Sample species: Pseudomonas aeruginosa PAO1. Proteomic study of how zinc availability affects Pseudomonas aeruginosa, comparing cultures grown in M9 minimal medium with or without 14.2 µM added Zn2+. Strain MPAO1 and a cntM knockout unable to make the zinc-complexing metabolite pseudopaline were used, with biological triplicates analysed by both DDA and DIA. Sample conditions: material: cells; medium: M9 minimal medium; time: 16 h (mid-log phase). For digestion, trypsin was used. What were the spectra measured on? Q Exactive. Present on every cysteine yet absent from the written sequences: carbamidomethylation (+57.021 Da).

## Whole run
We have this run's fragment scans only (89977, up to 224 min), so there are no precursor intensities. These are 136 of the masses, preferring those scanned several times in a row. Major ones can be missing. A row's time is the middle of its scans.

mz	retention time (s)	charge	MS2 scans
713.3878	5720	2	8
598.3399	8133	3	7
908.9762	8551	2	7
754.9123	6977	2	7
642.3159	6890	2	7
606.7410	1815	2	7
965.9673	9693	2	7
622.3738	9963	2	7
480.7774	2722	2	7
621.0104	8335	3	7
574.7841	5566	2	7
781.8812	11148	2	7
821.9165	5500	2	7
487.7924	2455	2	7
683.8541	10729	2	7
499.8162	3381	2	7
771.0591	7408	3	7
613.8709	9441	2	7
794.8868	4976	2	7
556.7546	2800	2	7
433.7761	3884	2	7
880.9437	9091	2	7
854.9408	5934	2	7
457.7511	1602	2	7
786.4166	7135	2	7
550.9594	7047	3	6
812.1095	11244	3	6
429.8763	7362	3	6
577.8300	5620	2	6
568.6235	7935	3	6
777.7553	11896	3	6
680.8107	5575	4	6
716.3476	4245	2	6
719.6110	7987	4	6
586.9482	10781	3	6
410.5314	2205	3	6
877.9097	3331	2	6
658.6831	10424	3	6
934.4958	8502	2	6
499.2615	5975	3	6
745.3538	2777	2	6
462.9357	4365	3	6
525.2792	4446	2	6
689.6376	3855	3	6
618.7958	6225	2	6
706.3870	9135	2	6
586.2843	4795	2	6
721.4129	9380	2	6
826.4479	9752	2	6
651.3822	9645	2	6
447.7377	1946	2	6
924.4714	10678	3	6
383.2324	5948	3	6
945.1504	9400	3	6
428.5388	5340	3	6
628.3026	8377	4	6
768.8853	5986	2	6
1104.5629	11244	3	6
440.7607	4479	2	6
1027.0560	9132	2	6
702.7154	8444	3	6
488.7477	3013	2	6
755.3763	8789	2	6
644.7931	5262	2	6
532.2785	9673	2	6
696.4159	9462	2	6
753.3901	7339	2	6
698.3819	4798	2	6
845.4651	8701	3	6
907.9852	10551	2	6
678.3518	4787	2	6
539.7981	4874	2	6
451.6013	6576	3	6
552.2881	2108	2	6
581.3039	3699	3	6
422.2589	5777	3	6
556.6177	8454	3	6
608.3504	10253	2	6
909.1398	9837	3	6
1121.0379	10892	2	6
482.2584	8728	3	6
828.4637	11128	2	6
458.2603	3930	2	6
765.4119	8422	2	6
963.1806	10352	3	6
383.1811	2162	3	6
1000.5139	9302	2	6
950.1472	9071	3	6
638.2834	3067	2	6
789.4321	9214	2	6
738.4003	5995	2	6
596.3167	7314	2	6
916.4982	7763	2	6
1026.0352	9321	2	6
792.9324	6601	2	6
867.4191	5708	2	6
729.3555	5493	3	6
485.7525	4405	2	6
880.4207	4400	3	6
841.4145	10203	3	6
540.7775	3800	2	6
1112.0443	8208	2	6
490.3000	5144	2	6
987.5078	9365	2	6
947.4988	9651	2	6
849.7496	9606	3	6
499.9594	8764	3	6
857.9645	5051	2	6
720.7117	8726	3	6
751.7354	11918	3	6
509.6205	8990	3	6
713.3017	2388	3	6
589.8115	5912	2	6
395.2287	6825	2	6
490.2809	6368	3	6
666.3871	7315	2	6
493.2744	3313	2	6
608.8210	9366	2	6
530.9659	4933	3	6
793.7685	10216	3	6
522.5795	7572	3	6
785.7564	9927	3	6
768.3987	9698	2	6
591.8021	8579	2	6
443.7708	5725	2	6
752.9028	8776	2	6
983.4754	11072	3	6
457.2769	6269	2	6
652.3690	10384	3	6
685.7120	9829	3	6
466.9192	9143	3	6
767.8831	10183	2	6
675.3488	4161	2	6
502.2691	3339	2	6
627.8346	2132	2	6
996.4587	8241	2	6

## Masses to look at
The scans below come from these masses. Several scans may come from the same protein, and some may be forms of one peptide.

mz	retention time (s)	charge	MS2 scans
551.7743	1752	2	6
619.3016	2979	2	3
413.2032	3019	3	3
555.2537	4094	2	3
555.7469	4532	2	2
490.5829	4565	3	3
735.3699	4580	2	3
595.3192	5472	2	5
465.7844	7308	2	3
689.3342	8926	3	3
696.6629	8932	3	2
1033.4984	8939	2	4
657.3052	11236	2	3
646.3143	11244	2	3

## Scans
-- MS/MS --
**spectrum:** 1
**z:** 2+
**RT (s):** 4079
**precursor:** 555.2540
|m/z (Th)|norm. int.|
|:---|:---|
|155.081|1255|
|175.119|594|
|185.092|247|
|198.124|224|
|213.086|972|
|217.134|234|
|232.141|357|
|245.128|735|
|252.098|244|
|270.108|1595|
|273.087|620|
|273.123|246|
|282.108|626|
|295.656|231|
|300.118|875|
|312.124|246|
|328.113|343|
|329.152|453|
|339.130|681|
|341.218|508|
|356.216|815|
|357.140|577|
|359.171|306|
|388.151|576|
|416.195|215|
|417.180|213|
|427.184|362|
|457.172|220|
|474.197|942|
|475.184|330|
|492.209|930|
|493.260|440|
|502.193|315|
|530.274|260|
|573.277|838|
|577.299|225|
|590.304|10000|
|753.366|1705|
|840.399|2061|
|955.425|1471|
Interpretation: GPDSYPFNGR (firm, 99%)
From: Probable glyceraldehyde-3-phosphate dehydrogenase (PA2323, Q9I1F5)
Fragment matches: 590.304 (y5); 840.399 (y7); 753.366 (y6); 270.108 (b3); 955.425 (y8); 155.081 (b2); 213.086 (internal PD); 300.118 (internal PDS); 573.277 (y5-NH3); 245.128 (internal PF); 339.130 (b4-H2O); 282.108 (internal PDS-H2O); 175.119 (y1); 357.140 (b4); 232.141 (y2); 502.193 (b5-H2O); 359.171 (internal PFN); 185.092 (internal PD-CO); 252.098 (b3-H2O); 217.134 (internal PF-CO); 295.656 (y5 2+); 416.195 (internal PFNG)

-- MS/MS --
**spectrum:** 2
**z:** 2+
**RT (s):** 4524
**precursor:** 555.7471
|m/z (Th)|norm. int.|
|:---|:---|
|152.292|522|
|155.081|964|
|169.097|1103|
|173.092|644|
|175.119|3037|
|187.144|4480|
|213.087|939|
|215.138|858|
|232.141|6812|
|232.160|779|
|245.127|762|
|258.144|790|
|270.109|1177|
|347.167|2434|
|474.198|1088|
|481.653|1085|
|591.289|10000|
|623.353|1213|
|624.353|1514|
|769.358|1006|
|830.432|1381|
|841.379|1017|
Compared with scan 1, the neutral mass is about 0.99 Da heavier. Recurring here: scan 1's b2, b3, y1 and y2. Shifted by that mass: scan 1's y5 to 591.289, y7 to 841.379.
Interpretation: GPDSYPFN(+0.98)GR (firm, 99%)
From: Probable glyceraldehyde-3-phosphate dehydrogenase (PA2323, Q9I1F5)
Fragment matches: 591.289 (y5); 232.141 (y2); 175.119 (y1); 347.167 (y3); 270.109 (b3); 841.379 (y7); 155.081 (b2); 213.087 (internal PD); 245.127 (internal PF)

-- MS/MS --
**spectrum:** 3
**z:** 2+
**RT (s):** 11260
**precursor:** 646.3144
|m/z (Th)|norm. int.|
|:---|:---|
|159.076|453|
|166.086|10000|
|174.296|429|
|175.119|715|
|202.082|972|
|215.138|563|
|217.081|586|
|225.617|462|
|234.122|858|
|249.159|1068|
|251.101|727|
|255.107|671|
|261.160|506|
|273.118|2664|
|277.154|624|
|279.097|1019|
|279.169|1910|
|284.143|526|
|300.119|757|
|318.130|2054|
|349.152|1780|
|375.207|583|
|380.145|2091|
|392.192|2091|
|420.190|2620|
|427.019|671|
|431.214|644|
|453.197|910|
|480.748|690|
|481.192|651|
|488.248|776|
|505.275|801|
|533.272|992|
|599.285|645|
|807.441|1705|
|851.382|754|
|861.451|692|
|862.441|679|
Interpretation: ASNFLTTDYIF (firm, 99%)
From: Probable glyceraldehyde-3-phosphate dehydrogenase (PA2323, Q9I1F5)
Fragment matches: 166.086 (y1); 273.118 (b3); 420.190 (b4); 380.145 (internal TDY); 392.192 (a4); 318.130 (internal TTD); 279.169 (y2); 349.152 (internal SNF); 249.159 (internal YI-CO); 279.097 (internal DY); 533.272 (b5); 202.082 (internal SN); 505.275 (a5); 300.119 (internal TTD-H2O); 251.101 (internal DY-CO); 255.107 (b3-H2O); 481.192 (internal TTDY); 431.214 (internal LTTD); 277.154 (internal YI); 217.081 (internal TD); 215.138 (internal LT); 261.160 (y2-H2O); 159.076 (b2)

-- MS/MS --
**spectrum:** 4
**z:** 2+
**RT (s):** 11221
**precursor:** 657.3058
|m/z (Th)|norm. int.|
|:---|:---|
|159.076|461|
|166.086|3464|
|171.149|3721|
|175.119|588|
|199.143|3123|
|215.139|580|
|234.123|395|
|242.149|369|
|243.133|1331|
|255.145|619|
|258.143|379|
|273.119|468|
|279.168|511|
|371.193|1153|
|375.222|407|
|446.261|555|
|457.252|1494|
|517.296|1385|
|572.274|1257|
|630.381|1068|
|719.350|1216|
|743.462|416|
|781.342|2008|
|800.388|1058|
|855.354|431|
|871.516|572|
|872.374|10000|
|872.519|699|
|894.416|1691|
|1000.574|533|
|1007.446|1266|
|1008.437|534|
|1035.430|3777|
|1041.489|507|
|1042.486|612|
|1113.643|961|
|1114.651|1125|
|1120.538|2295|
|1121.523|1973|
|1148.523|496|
Relative to scan 3, this peptide measures about 21.98 Da heavier. Shared peaks include that scan's b2, b3, y1 and y2.
Interpretation: ASNFLTTDYIF plus a sodium ion in place of a proton (+21.982 Da), site not determined (good, 90%)
From: Probable glyceraldehyde-3-phosphate dehydrogenase (PA2323, Q9I1F5)
Fragment matches: 872.374 (b8); 1035.430 (b9); 166.086 (y1); 781.342 (y6); 894.416 (y7); 1007.446 (a9); 1042.486 (y8 iso1); 215.139 (internal LT); 279.168 (y2); 1041.489 (y8); 1148.523 (b10); 273.119 (b3); 159.076 (b2); 855.354 (b8-NH3)

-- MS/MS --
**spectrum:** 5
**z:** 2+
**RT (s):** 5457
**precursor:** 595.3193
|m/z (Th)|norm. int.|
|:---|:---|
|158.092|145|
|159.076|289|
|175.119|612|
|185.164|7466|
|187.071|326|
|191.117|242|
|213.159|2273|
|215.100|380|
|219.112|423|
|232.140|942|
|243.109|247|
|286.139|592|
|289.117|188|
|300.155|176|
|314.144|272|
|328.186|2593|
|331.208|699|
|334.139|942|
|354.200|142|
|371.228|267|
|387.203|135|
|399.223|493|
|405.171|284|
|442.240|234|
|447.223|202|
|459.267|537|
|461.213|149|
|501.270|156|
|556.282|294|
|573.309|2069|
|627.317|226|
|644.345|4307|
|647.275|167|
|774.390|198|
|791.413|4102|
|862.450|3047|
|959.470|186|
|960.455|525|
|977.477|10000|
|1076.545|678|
Interpretation: LVDAFANQVGR (firm, 99%)
From: Probable glyceraldehyde-3-phosphate dehydrogenase (PA2323, Q9I1F5)
Fragment matches: 977.477 (y9); 185.164 (a2); 644.345 (y6); 791.413 (y7); 862.450 (y8); 328.186 (b3); 213.159 (b2); 573.309 (y5); 232.140 (y2); 334.139 (internal DAF); 331.208 (y3); 1076.545 (y10); 175.119 (y1); 286.139 (internal VDA); 459.267 (y4); 960.455 (y9-NH3); 399.223 (b4); 219.112 (internal AF); 215.100 (internal VD); 187.071 (internal DA); 556.282 (y5-NH3); 159.076 (internal DA-CO); 314.144 (internal ANQ); 371.228 (a4); 243.109 (internal NQ); 191.117 (internal AF-CO); 442.240 (y4-NH3); 627.317 (y6-NH3); 774.390 (y7-NH3); 959.470 (y9-H2O); 461.213 (internal FANQ); 158.092 (y1-NH3)

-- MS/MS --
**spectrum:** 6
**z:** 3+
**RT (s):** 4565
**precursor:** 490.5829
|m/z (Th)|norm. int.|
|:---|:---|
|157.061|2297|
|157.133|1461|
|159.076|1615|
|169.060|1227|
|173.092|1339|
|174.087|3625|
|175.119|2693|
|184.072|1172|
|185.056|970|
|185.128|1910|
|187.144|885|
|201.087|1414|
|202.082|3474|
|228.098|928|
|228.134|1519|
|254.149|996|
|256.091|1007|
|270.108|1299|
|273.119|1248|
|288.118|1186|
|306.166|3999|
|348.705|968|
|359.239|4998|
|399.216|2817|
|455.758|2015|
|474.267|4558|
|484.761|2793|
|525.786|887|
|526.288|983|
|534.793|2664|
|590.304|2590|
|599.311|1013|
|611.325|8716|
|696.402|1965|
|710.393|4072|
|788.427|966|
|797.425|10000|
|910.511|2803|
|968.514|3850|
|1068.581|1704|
Interpretation: NSAEGTLSVHDALR (firm, 99%)
From: Probable glyceraldehyde-3-phosphate dehydrogenase (PA2323, Q9I1F5)
Fragment matches: 797.425 (y7); 611.325 (y5); 359.239 (y3); 474.267 (y4); 710.393 (y6); 306.166 (y5 2+); 174.087 (a2); 202.082 (b2); 399.216 (y7 2+); 910.511 (y8); 175.119 (y1); 534.793 (y10 2+); 590.304 (y11-H2O 2+); 455.758 (y8 2+); 185.128 (internal AL); 1068.581 (y10); 159.076 (internal SA); 157.133 (internal AL-CO); 201.087 (internal AE); 173.092 (internal AE-CO); 270.108 (internal SAE-H2O); 273.119 (b3); 288.118 (internal SAE); 184.072 (b2-H2O); 599.311 (y11 2+); 256.091 (b3-NH3); 526.288 (y10-H2O 2+ iso1); 185.056 (b2-NH3); 525.786 (y10-H2O 2+)

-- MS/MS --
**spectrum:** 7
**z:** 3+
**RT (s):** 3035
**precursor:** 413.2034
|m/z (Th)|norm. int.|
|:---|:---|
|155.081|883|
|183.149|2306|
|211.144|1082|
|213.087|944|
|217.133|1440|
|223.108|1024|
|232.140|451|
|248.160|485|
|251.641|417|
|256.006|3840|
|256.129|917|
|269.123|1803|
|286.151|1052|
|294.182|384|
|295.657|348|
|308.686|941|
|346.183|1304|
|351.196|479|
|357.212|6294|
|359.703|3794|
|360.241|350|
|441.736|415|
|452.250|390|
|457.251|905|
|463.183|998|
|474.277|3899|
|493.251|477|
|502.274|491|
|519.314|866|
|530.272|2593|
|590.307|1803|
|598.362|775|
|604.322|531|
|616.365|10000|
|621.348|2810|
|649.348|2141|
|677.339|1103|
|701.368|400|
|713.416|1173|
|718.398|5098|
Compared with scan 1, the neutral mass is about 128.09 Da heavier. Shared peaks include that scan's b2. Shifted by that mass, divided by the ion's charge: that scan's y5 to 718.398 (y6 here), y5 2+ to 359.703 (y6 2+ here).
Interpretation: GPDSYPFNGRK (firm, 99%)
From: Probable glyceraldehyde-3-phosphate dehydrogenase (PA2323, Q9I1F5)
Fragment matches: 718.398 (y6); 474.277 (y4); 359.703 (y6 2+); 621.348 (y5); 463.183 (internal PDSY); 457.251 (y4-NH3); 155.081 (b2); 604.322 (y5-NH3); 701.368 (y6-NH3)

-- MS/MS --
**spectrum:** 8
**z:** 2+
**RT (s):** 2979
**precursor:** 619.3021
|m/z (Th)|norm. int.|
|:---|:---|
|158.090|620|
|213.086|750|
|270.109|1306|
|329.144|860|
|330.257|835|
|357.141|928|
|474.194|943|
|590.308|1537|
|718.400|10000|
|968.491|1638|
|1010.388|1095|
Against scan 1, the neutral mass is about 128.10 Da heavier. The peaks in common include that scan's b3 and b4. Moved by the same mass: that scan's y5 to 718.400 (y6 here), y7 to 968.491 (y8 here).
Interpretation: GPDSYPFNGRK (good, 90%)
From: Probable glyceraldehyde-3-phosphate dehydrogenase (PA2323, Q9I1F5)
Fragment matches: 718.400 (y6); 968.491 (y8); 270.109 (b3); 357.141 (b4); 329.144 (a4); 213.086 (internal PD)

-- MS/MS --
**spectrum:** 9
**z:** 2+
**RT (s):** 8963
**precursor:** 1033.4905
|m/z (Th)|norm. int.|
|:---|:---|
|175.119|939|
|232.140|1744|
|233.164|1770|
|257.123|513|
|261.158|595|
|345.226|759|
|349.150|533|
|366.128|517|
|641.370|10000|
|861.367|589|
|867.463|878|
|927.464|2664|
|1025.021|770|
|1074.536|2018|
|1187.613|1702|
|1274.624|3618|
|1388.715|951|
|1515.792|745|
Interpretation: SDYGQQLSLFGNDPAQIGR (good, 90%)
From: Probable glyceraldehyde-3-phosphate dehydrogenase (PA2323, Q9I1F5)
Fragment matches: 641.370 (y6); 927.464 (y9); 1074.536 (y10); 233.164 (internal LF-CO); 232.140 (y2); 1187.613 (y11); 175.119 (y1); 345.226 (y3); 1515.792 (y14); 261.158 (internal LF); 861.367 (b8-H2O); 349.150 (internal YGQ); 366.128 (b3); 257.123 (internal QQ)

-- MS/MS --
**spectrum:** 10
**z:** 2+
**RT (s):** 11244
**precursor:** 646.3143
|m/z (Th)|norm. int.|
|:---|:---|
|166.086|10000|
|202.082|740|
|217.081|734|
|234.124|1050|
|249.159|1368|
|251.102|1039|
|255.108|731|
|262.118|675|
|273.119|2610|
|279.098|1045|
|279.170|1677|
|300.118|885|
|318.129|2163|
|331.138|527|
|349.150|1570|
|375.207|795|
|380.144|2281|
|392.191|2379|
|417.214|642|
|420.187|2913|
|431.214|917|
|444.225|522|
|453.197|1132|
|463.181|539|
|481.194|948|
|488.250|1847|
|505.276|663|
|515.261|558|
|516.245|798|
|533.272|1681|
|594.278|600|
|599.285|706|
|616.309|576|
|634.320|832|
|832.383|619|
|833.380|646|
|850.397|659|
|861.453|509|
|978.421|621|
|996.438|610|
The same precursor as scan 3 and at about the same time. Recurring here: that scan's b3, b4, b5, y1 and y2.
Interpretation: ASNFLTTDYIF (firm, 99%)
From: Probable glyceraldehyde-3-phosphate dehydrogenase (PA2323, Q9I1F5)
Fragment matches: 166.086 (y1); 420.187 (b4); 273.119 (b3); 392.191 (a4); 380.144 (internal TDY); 318.129 (internal TTD); 533.272 (b5); 279.170 (y2); 349.150 (internal SNF); 234.124 (internal NF-CO); 279.098 (internal DY); 251.102 (internal DY-CO); 481.194 (internal TTDY); 431.214 (internal LTTD); 300.118 (internal TTD-H2O); 634.320 (b6); 516.245 (b5-NH3); 202.082 (internal SN); 217.081 (internal TD); 255.108 (b3-H2O); 262.118 (internal NF); 505.276 (a5); 850.397 (b8); 833.380 (b8-H2O iso1); 832.383 (b8-H2O); 996.438 (b9-NH3); 616.309 (b6-H2O); 515.261 (b5-H2O); 331.138 (internal SNF-H2O)

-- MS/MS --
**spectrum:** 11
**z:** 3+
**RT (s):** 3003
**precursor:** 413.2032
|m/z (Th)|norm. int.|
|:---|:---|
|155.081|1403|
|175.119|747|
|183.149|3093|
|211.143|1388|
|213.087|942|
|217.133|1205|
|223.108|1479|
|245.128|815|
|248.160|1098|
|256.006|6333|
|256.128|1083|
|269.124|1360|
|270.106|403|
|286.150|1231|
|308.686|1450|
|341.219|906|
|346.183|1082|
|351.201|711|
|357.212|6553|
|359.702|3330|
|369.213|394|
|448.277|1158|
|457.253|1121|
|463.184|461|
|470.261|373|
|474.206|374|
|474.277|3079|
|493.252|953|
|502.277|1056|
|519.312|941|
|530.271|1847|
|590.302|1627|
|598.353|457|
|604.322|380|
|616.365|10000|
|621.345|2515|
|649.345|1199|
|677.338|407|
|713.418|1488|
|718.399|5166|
The same precursor as scan 7. Shared peaks include that scan's b2, y4, y5, y6 and y6 2+.
Interpretation: GPDSYPFNGRK (firm, 99%)
From: Probable glyceraldehyde-3-phosphate dehydrogenase (PA2323, Q9I1F5)
Fragment matches: 718.399 (y6); 359.702 (y6 2+); 474.277 (y4); 621.345 (y5); 155.081 (b2); 457.253 (y4-NH3); 463.184 (internal PDSY); 270.106 (b3); 604.322 (y5-NH3)

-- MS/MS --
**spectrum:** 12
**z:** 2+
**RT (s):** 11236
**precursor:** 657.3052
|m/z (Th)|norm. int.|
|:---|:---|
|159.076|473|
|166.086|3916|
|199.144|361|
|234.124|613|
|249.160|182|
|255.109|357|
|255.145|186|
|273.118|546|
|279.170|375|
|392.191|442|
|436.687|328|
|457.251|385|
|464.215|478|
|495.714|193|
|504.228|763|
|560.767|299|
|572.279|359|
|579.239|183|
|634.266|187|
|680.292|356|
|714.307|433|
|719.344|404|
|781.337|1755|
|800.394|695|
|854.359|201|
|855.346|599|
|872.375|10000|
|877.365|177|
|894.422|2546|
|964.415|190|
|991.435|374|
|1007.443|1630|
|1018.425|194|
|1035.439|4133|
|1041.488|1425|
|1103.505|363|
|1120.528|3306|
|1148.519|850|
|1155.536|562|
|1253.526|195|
The same precursor as scan 4 and at about the same time. Recurring here: scan 4's b8, b9, b10, y1, y2, y6, y7 and y8.
Interpretation: ASNFLTTDYIF + a sodium ion in place of a proton (+21.982 Da) (site open) (good, 90%)
From: Probable glyceraldehyde-3-phosphate dehydrogenase (PA2323, Q9I1F5)
Fragment matches: 872.375 (b8); 1035.439 (b9); 166.086 (y1); 1120.528 (a10); 894.422 (y7); 781.337 (y6); 1007.443 (a9); 1041.488 (y8); 1148.519 (b10); 855.346 (b8-NH3); 1155.536 (y9); 273.118 (b3); 159.076 (b2); 279.170 (y2); 255.109 (b3-H2O); 680.292 (y5); 854.359 (b8-H2O); 579.239 (y4)

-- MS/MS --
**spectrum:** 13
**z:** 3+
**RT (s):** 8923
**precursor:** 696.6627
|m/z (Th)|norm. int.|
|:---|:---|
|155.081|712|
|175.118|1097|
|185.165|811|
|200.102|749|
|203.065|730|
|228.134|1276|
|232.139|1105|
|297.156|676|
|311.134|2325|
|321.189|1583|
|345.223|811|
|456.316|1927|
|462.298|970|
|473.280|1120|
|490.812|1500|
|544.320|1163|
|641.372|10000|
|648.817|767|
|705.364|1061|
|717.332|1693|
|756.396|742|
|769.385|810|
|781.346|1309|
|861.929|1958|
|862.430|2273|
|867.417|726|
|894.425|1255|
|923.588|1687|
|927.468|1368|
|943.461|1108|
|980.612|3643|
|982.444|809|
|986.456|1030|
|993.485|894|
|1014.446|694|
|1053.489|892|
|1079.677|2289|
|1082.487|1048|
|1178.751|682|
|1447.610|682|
Interpretation: unassigned

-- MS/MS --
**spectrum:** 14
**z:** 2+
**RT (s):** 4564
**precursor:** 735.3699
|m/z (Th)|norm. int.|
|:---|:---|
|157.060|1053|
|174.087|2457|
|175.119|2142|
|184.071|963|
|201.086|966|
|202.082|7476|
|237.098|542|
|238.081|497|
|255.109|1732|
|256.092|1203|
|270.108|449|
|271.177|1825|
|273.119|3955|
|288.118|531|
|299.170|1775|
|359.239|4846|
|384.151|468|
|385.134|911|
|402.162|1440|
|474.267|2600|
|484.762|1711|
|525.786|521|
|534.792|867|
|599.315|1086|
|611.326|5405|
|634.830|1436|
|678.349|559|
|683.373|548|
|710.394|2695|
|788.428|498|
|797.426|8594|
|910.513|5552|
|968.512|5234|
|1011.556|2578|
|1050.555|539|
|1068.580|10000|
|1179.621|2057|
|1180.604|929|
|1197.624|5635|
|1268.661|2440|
The same neutral mass as scan 6, in a different charge state and at about the same time. Shared peaks include that scan's y4, y5, y6, y7, y8, y10, y10 2+ and y11 2+.
Interpretation: NSAEGTLSVHDALR (firm, 99%)
From: Probable glyceraldehyde-3-phosphate dehydrogenase (PA2323, Q9I1F5)
Fragment matches: 1068.580 (y10); 797.426 (y7); 202.082 (b2); 1197.624 (y11); 910.513 (y8); 611.326 (y5); 359.239 (y3); 273.119 (b3); 710.394 (y6); 474.267 (y4); 1011.556 (y9); 174.087 (a2); 1268.661 (y12); 175.119 (y1); 1179.621 (y11-H2O); 271.177 (y2-NH3); 255.109 (b3-H2O); 402.162 (b4); 634.830 (y12 2+); 256.092 (b3-NH3); 599.315 (y11 2+); 201.086 (internal AE); 184.071 (b2-H2O); 1180.604 (y11-NH3); 385.134 (b4-NH3); 534.792 (y10 2+); 678.349 (y13 2+); 288.118 (internal SAE); 525.786 (y10-H2O 2+); 384.151 (b4-H2O); 270.108 (internal SAE-H2O)

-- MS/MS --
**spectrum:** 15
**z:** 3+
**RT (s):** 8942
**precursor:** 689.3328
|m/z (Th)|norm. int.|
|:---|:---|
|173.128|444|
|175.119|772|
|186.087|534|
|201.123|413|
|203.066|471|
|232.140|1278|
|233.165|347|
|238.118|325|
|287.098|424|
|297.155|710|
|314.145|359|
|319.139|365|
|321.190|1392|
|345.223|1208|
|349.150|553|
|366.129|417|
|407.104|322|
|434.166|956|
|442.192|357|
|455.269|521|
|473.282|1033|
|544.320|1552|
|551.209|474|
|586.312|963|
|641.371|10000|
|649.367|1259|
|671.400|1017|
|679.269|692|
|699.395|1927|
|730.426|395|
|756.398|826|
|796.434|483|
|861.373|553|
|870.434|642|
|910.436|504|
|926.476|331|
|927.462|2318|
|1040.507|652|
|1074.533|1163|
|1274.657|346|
The same neutral mass as scan 9, at another charge and at about the same time. Recurring here: that scan's b3, y1, y2, y3, y6, y9 and y10.
Interpretation: SDYGQQLSLFGNDPAQIGR (firm, 99%)
From: Probable glyceraldehyde-3-phosphate dehydrogenase (PA2323, Q9I1F5)
Fragment matches: 641.371 (y6); 927.462 (y9); 544.320 (y5); 321.190 (y6 2+); 232.140 (y2); 345.223 (y3); 1074.533 (y10); 473.282 (y4); 434.166 (internal FGND); 756.398 (y7); 175.119 (y1); 297.155 (internal PAQ); 679.269 (b6); 870.434 (y8); 349.150 (internal YGQ); 861.373 (b8-H2O); 186.087 (internal GQ); 910.436 (y9-NH3); 551.209 (b5); 203.066 (b2); 173.128 (internal LS-CO); 287.098 (internal GND); 366.129 (b3); 201.123 (internal LS); 319.139 (internal FGN); 314.145 (internal GQQ); 1274.657 (y12)
Looks chimeric with: RGVAAMLPTQDEFPYTIR (3+, m/z 689.02): 455.269 (b5); 586.312 (b6); 649.367 (y5); 699.395 (b7); 796.434 (y6); 1040.507 (y8)

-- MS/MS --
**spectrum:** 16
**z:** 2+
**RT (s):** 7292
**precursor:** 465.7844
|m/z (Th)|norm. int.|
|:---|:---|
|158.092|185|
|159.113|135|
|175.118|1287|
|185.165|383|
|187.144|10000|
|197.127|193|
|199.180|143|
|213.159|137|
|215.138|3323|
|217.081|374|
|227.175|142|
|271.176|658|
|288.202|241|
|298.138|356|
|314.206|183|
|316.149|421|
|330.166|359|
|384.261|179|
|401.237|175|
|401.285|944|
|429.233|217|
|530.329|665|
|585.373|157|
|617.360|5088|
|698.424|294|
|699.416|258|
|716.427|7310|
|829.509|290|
Interpretation: TLVSEIIR (firm, 99%)
From: Probable glyceraldehyde-3-phosphate dehydrogenase (PA2323, Q9I1F5)
Fragment matches: 187.144 (a2); 716.427 (y6); 617.360 (y5); 215.138 (b2); 175.118 (y1); 401.285 (y3); 530.329 (y4); 271.176 (y2-NH3); 316.149 (internal VSE); 185.165 (internal LV-CO); 217.081 (internal SE); 330.166 (internal SEI); 298.138 (internal VSE-H2O); 698.424 (y6-H2O); 829.509 (y7); 288.202 (y2); 429.233 (internal LVSE); 197.127 (b2-H2O); 158.092 (y1-NH3); 314.206 (b3); 384.261 (y3-NH3); 401.237 (b4); 199.180 (internal II-CO); 227.175 (internal II); 213.159 (internal LV)

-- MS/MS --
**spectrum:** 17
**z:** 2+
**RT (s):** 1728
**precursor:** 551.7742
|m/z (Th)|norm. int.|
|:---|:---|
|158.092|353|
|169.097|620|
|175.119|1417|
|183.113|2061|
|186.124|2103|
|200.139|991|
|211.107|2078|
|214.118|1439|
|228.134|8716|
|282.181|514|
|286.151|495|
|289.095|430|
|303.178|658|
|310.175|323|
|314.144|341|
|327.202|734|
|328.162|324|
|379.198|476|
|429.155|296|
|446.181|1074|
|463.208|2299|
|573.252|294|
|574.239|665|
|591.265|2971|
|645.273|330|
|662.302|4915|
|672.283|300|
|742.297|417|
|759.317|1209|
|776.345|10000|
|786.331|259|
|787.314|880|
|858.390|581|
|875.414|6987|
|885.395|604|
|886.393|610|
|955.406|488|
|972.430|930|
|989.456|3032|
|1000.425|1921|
Interpretation: INVNAQCQR (firm, 99%)
From: Probable glyceraldehyde-3-phosphate dehydrogenase (PA2323, Q9I1F5)
Fragment matches: 776.345 (y6); 228.134 (b2); 875.414 (y7); 662.302 (y5); 989.456 (y8); 591.265 (y4); 463.208 (y3); 186.124 (internal NV-CO); 211.107 (b2-NH3); 214.118 (internal NV); 175.119 (y1); 759.317 (y6-NH3); 446.181 (y3-NH3); 200.139 (a2); 972.430 (y8-NH3); 327.202 (b3); 574.239 (y4-NH3); 303.178 (y2); 858.390 (y7-NH3); 286.151 (y2-NH3); 289.095 (internal QC); 158.092 (y1-NH3); 314.144 (internal NAQ); 645.273 (y5-NH3); 328.162 (internal NVN); 310.175 (b3-NH3); 573.252 (y4-H2O)

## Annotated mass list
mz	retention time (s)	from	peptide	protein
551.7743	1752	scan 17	INVNAQCQR	Probable glyceraldehyde-3-phosphate dehydrogenase (Q9I1F5)
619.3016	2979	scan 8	GPDSYPFNGRK	Probable glyceraldehyde-3-phosphate dehydrogenase (Q9I1F5)
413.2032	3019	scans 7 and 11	GPDSYPFNGRK	Probable glyceraldehyde-3-phosphate dehydrogenase (Q9I1F5)
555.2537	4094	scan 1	GPDSYPFNGR	Probable glyceraldehyde-3-phosphate dehydrogenase (Q9I1F5)
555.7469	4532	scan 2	GPDSYPFN(+0.98)GR	Probable glyceraldehyde-3-phosphate dehydrogenase (Q9I1F5)
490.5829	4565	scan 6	NSAEGTLSVHDALR	Probable glyceraldehyde-3-phosphate dehydrogenase (Q9I1F5)
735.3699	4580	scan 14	NSAEGTLSVHDALR	Probable glyceraldehyde-3-phosphate dehydrogenase (Q9I1F5)
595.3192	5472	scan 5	LVDAFANQVGR	Probable glyceraldehyde-3-phosphate dehydrogenase (Q9I1F5)
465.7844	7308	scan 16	TLVSEIIR	Probable glyceraldehyde-3-phosphate dehydrogenase (Q9I1F5)
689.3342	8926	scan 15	SDYGQQLSLFGNDPAQIGR	Probable glyceraldehyde-3-phosphate dehydrogenase (Q9I1F5)
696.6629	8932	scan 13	unknown	-
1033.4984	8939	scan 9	SDYGQQLSLFGNDPAQIGR	Probable glyceraldehyde-3-phosphate dehydrogenase (Q9I1F5)
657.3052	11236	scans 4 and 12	ASNFLTTDYIF with a sodium ion in place of a proton (+21.982 Da); the site is not settled	Probable glyceraldehyde-3-phosphate dehydrogenase (Q9I1F5)
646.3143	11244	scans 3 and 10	ASNFLTTDYIF	Probable glyceraldehyde-3-phosphate dehydrogenase (Q9I1F5)

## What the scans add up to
- Scans 1, 2, 3, 4, 5, 6, 7, 8, 9, 10, 11, 12, 14, 15, 16 and 17: 8 peptides of Probable glyceraldehyde-3-phosphate dehydrogenase (PA2323, Q9I1F5). These scans cover residues 440-503, 521-528 and 531-541 of its 541 residues.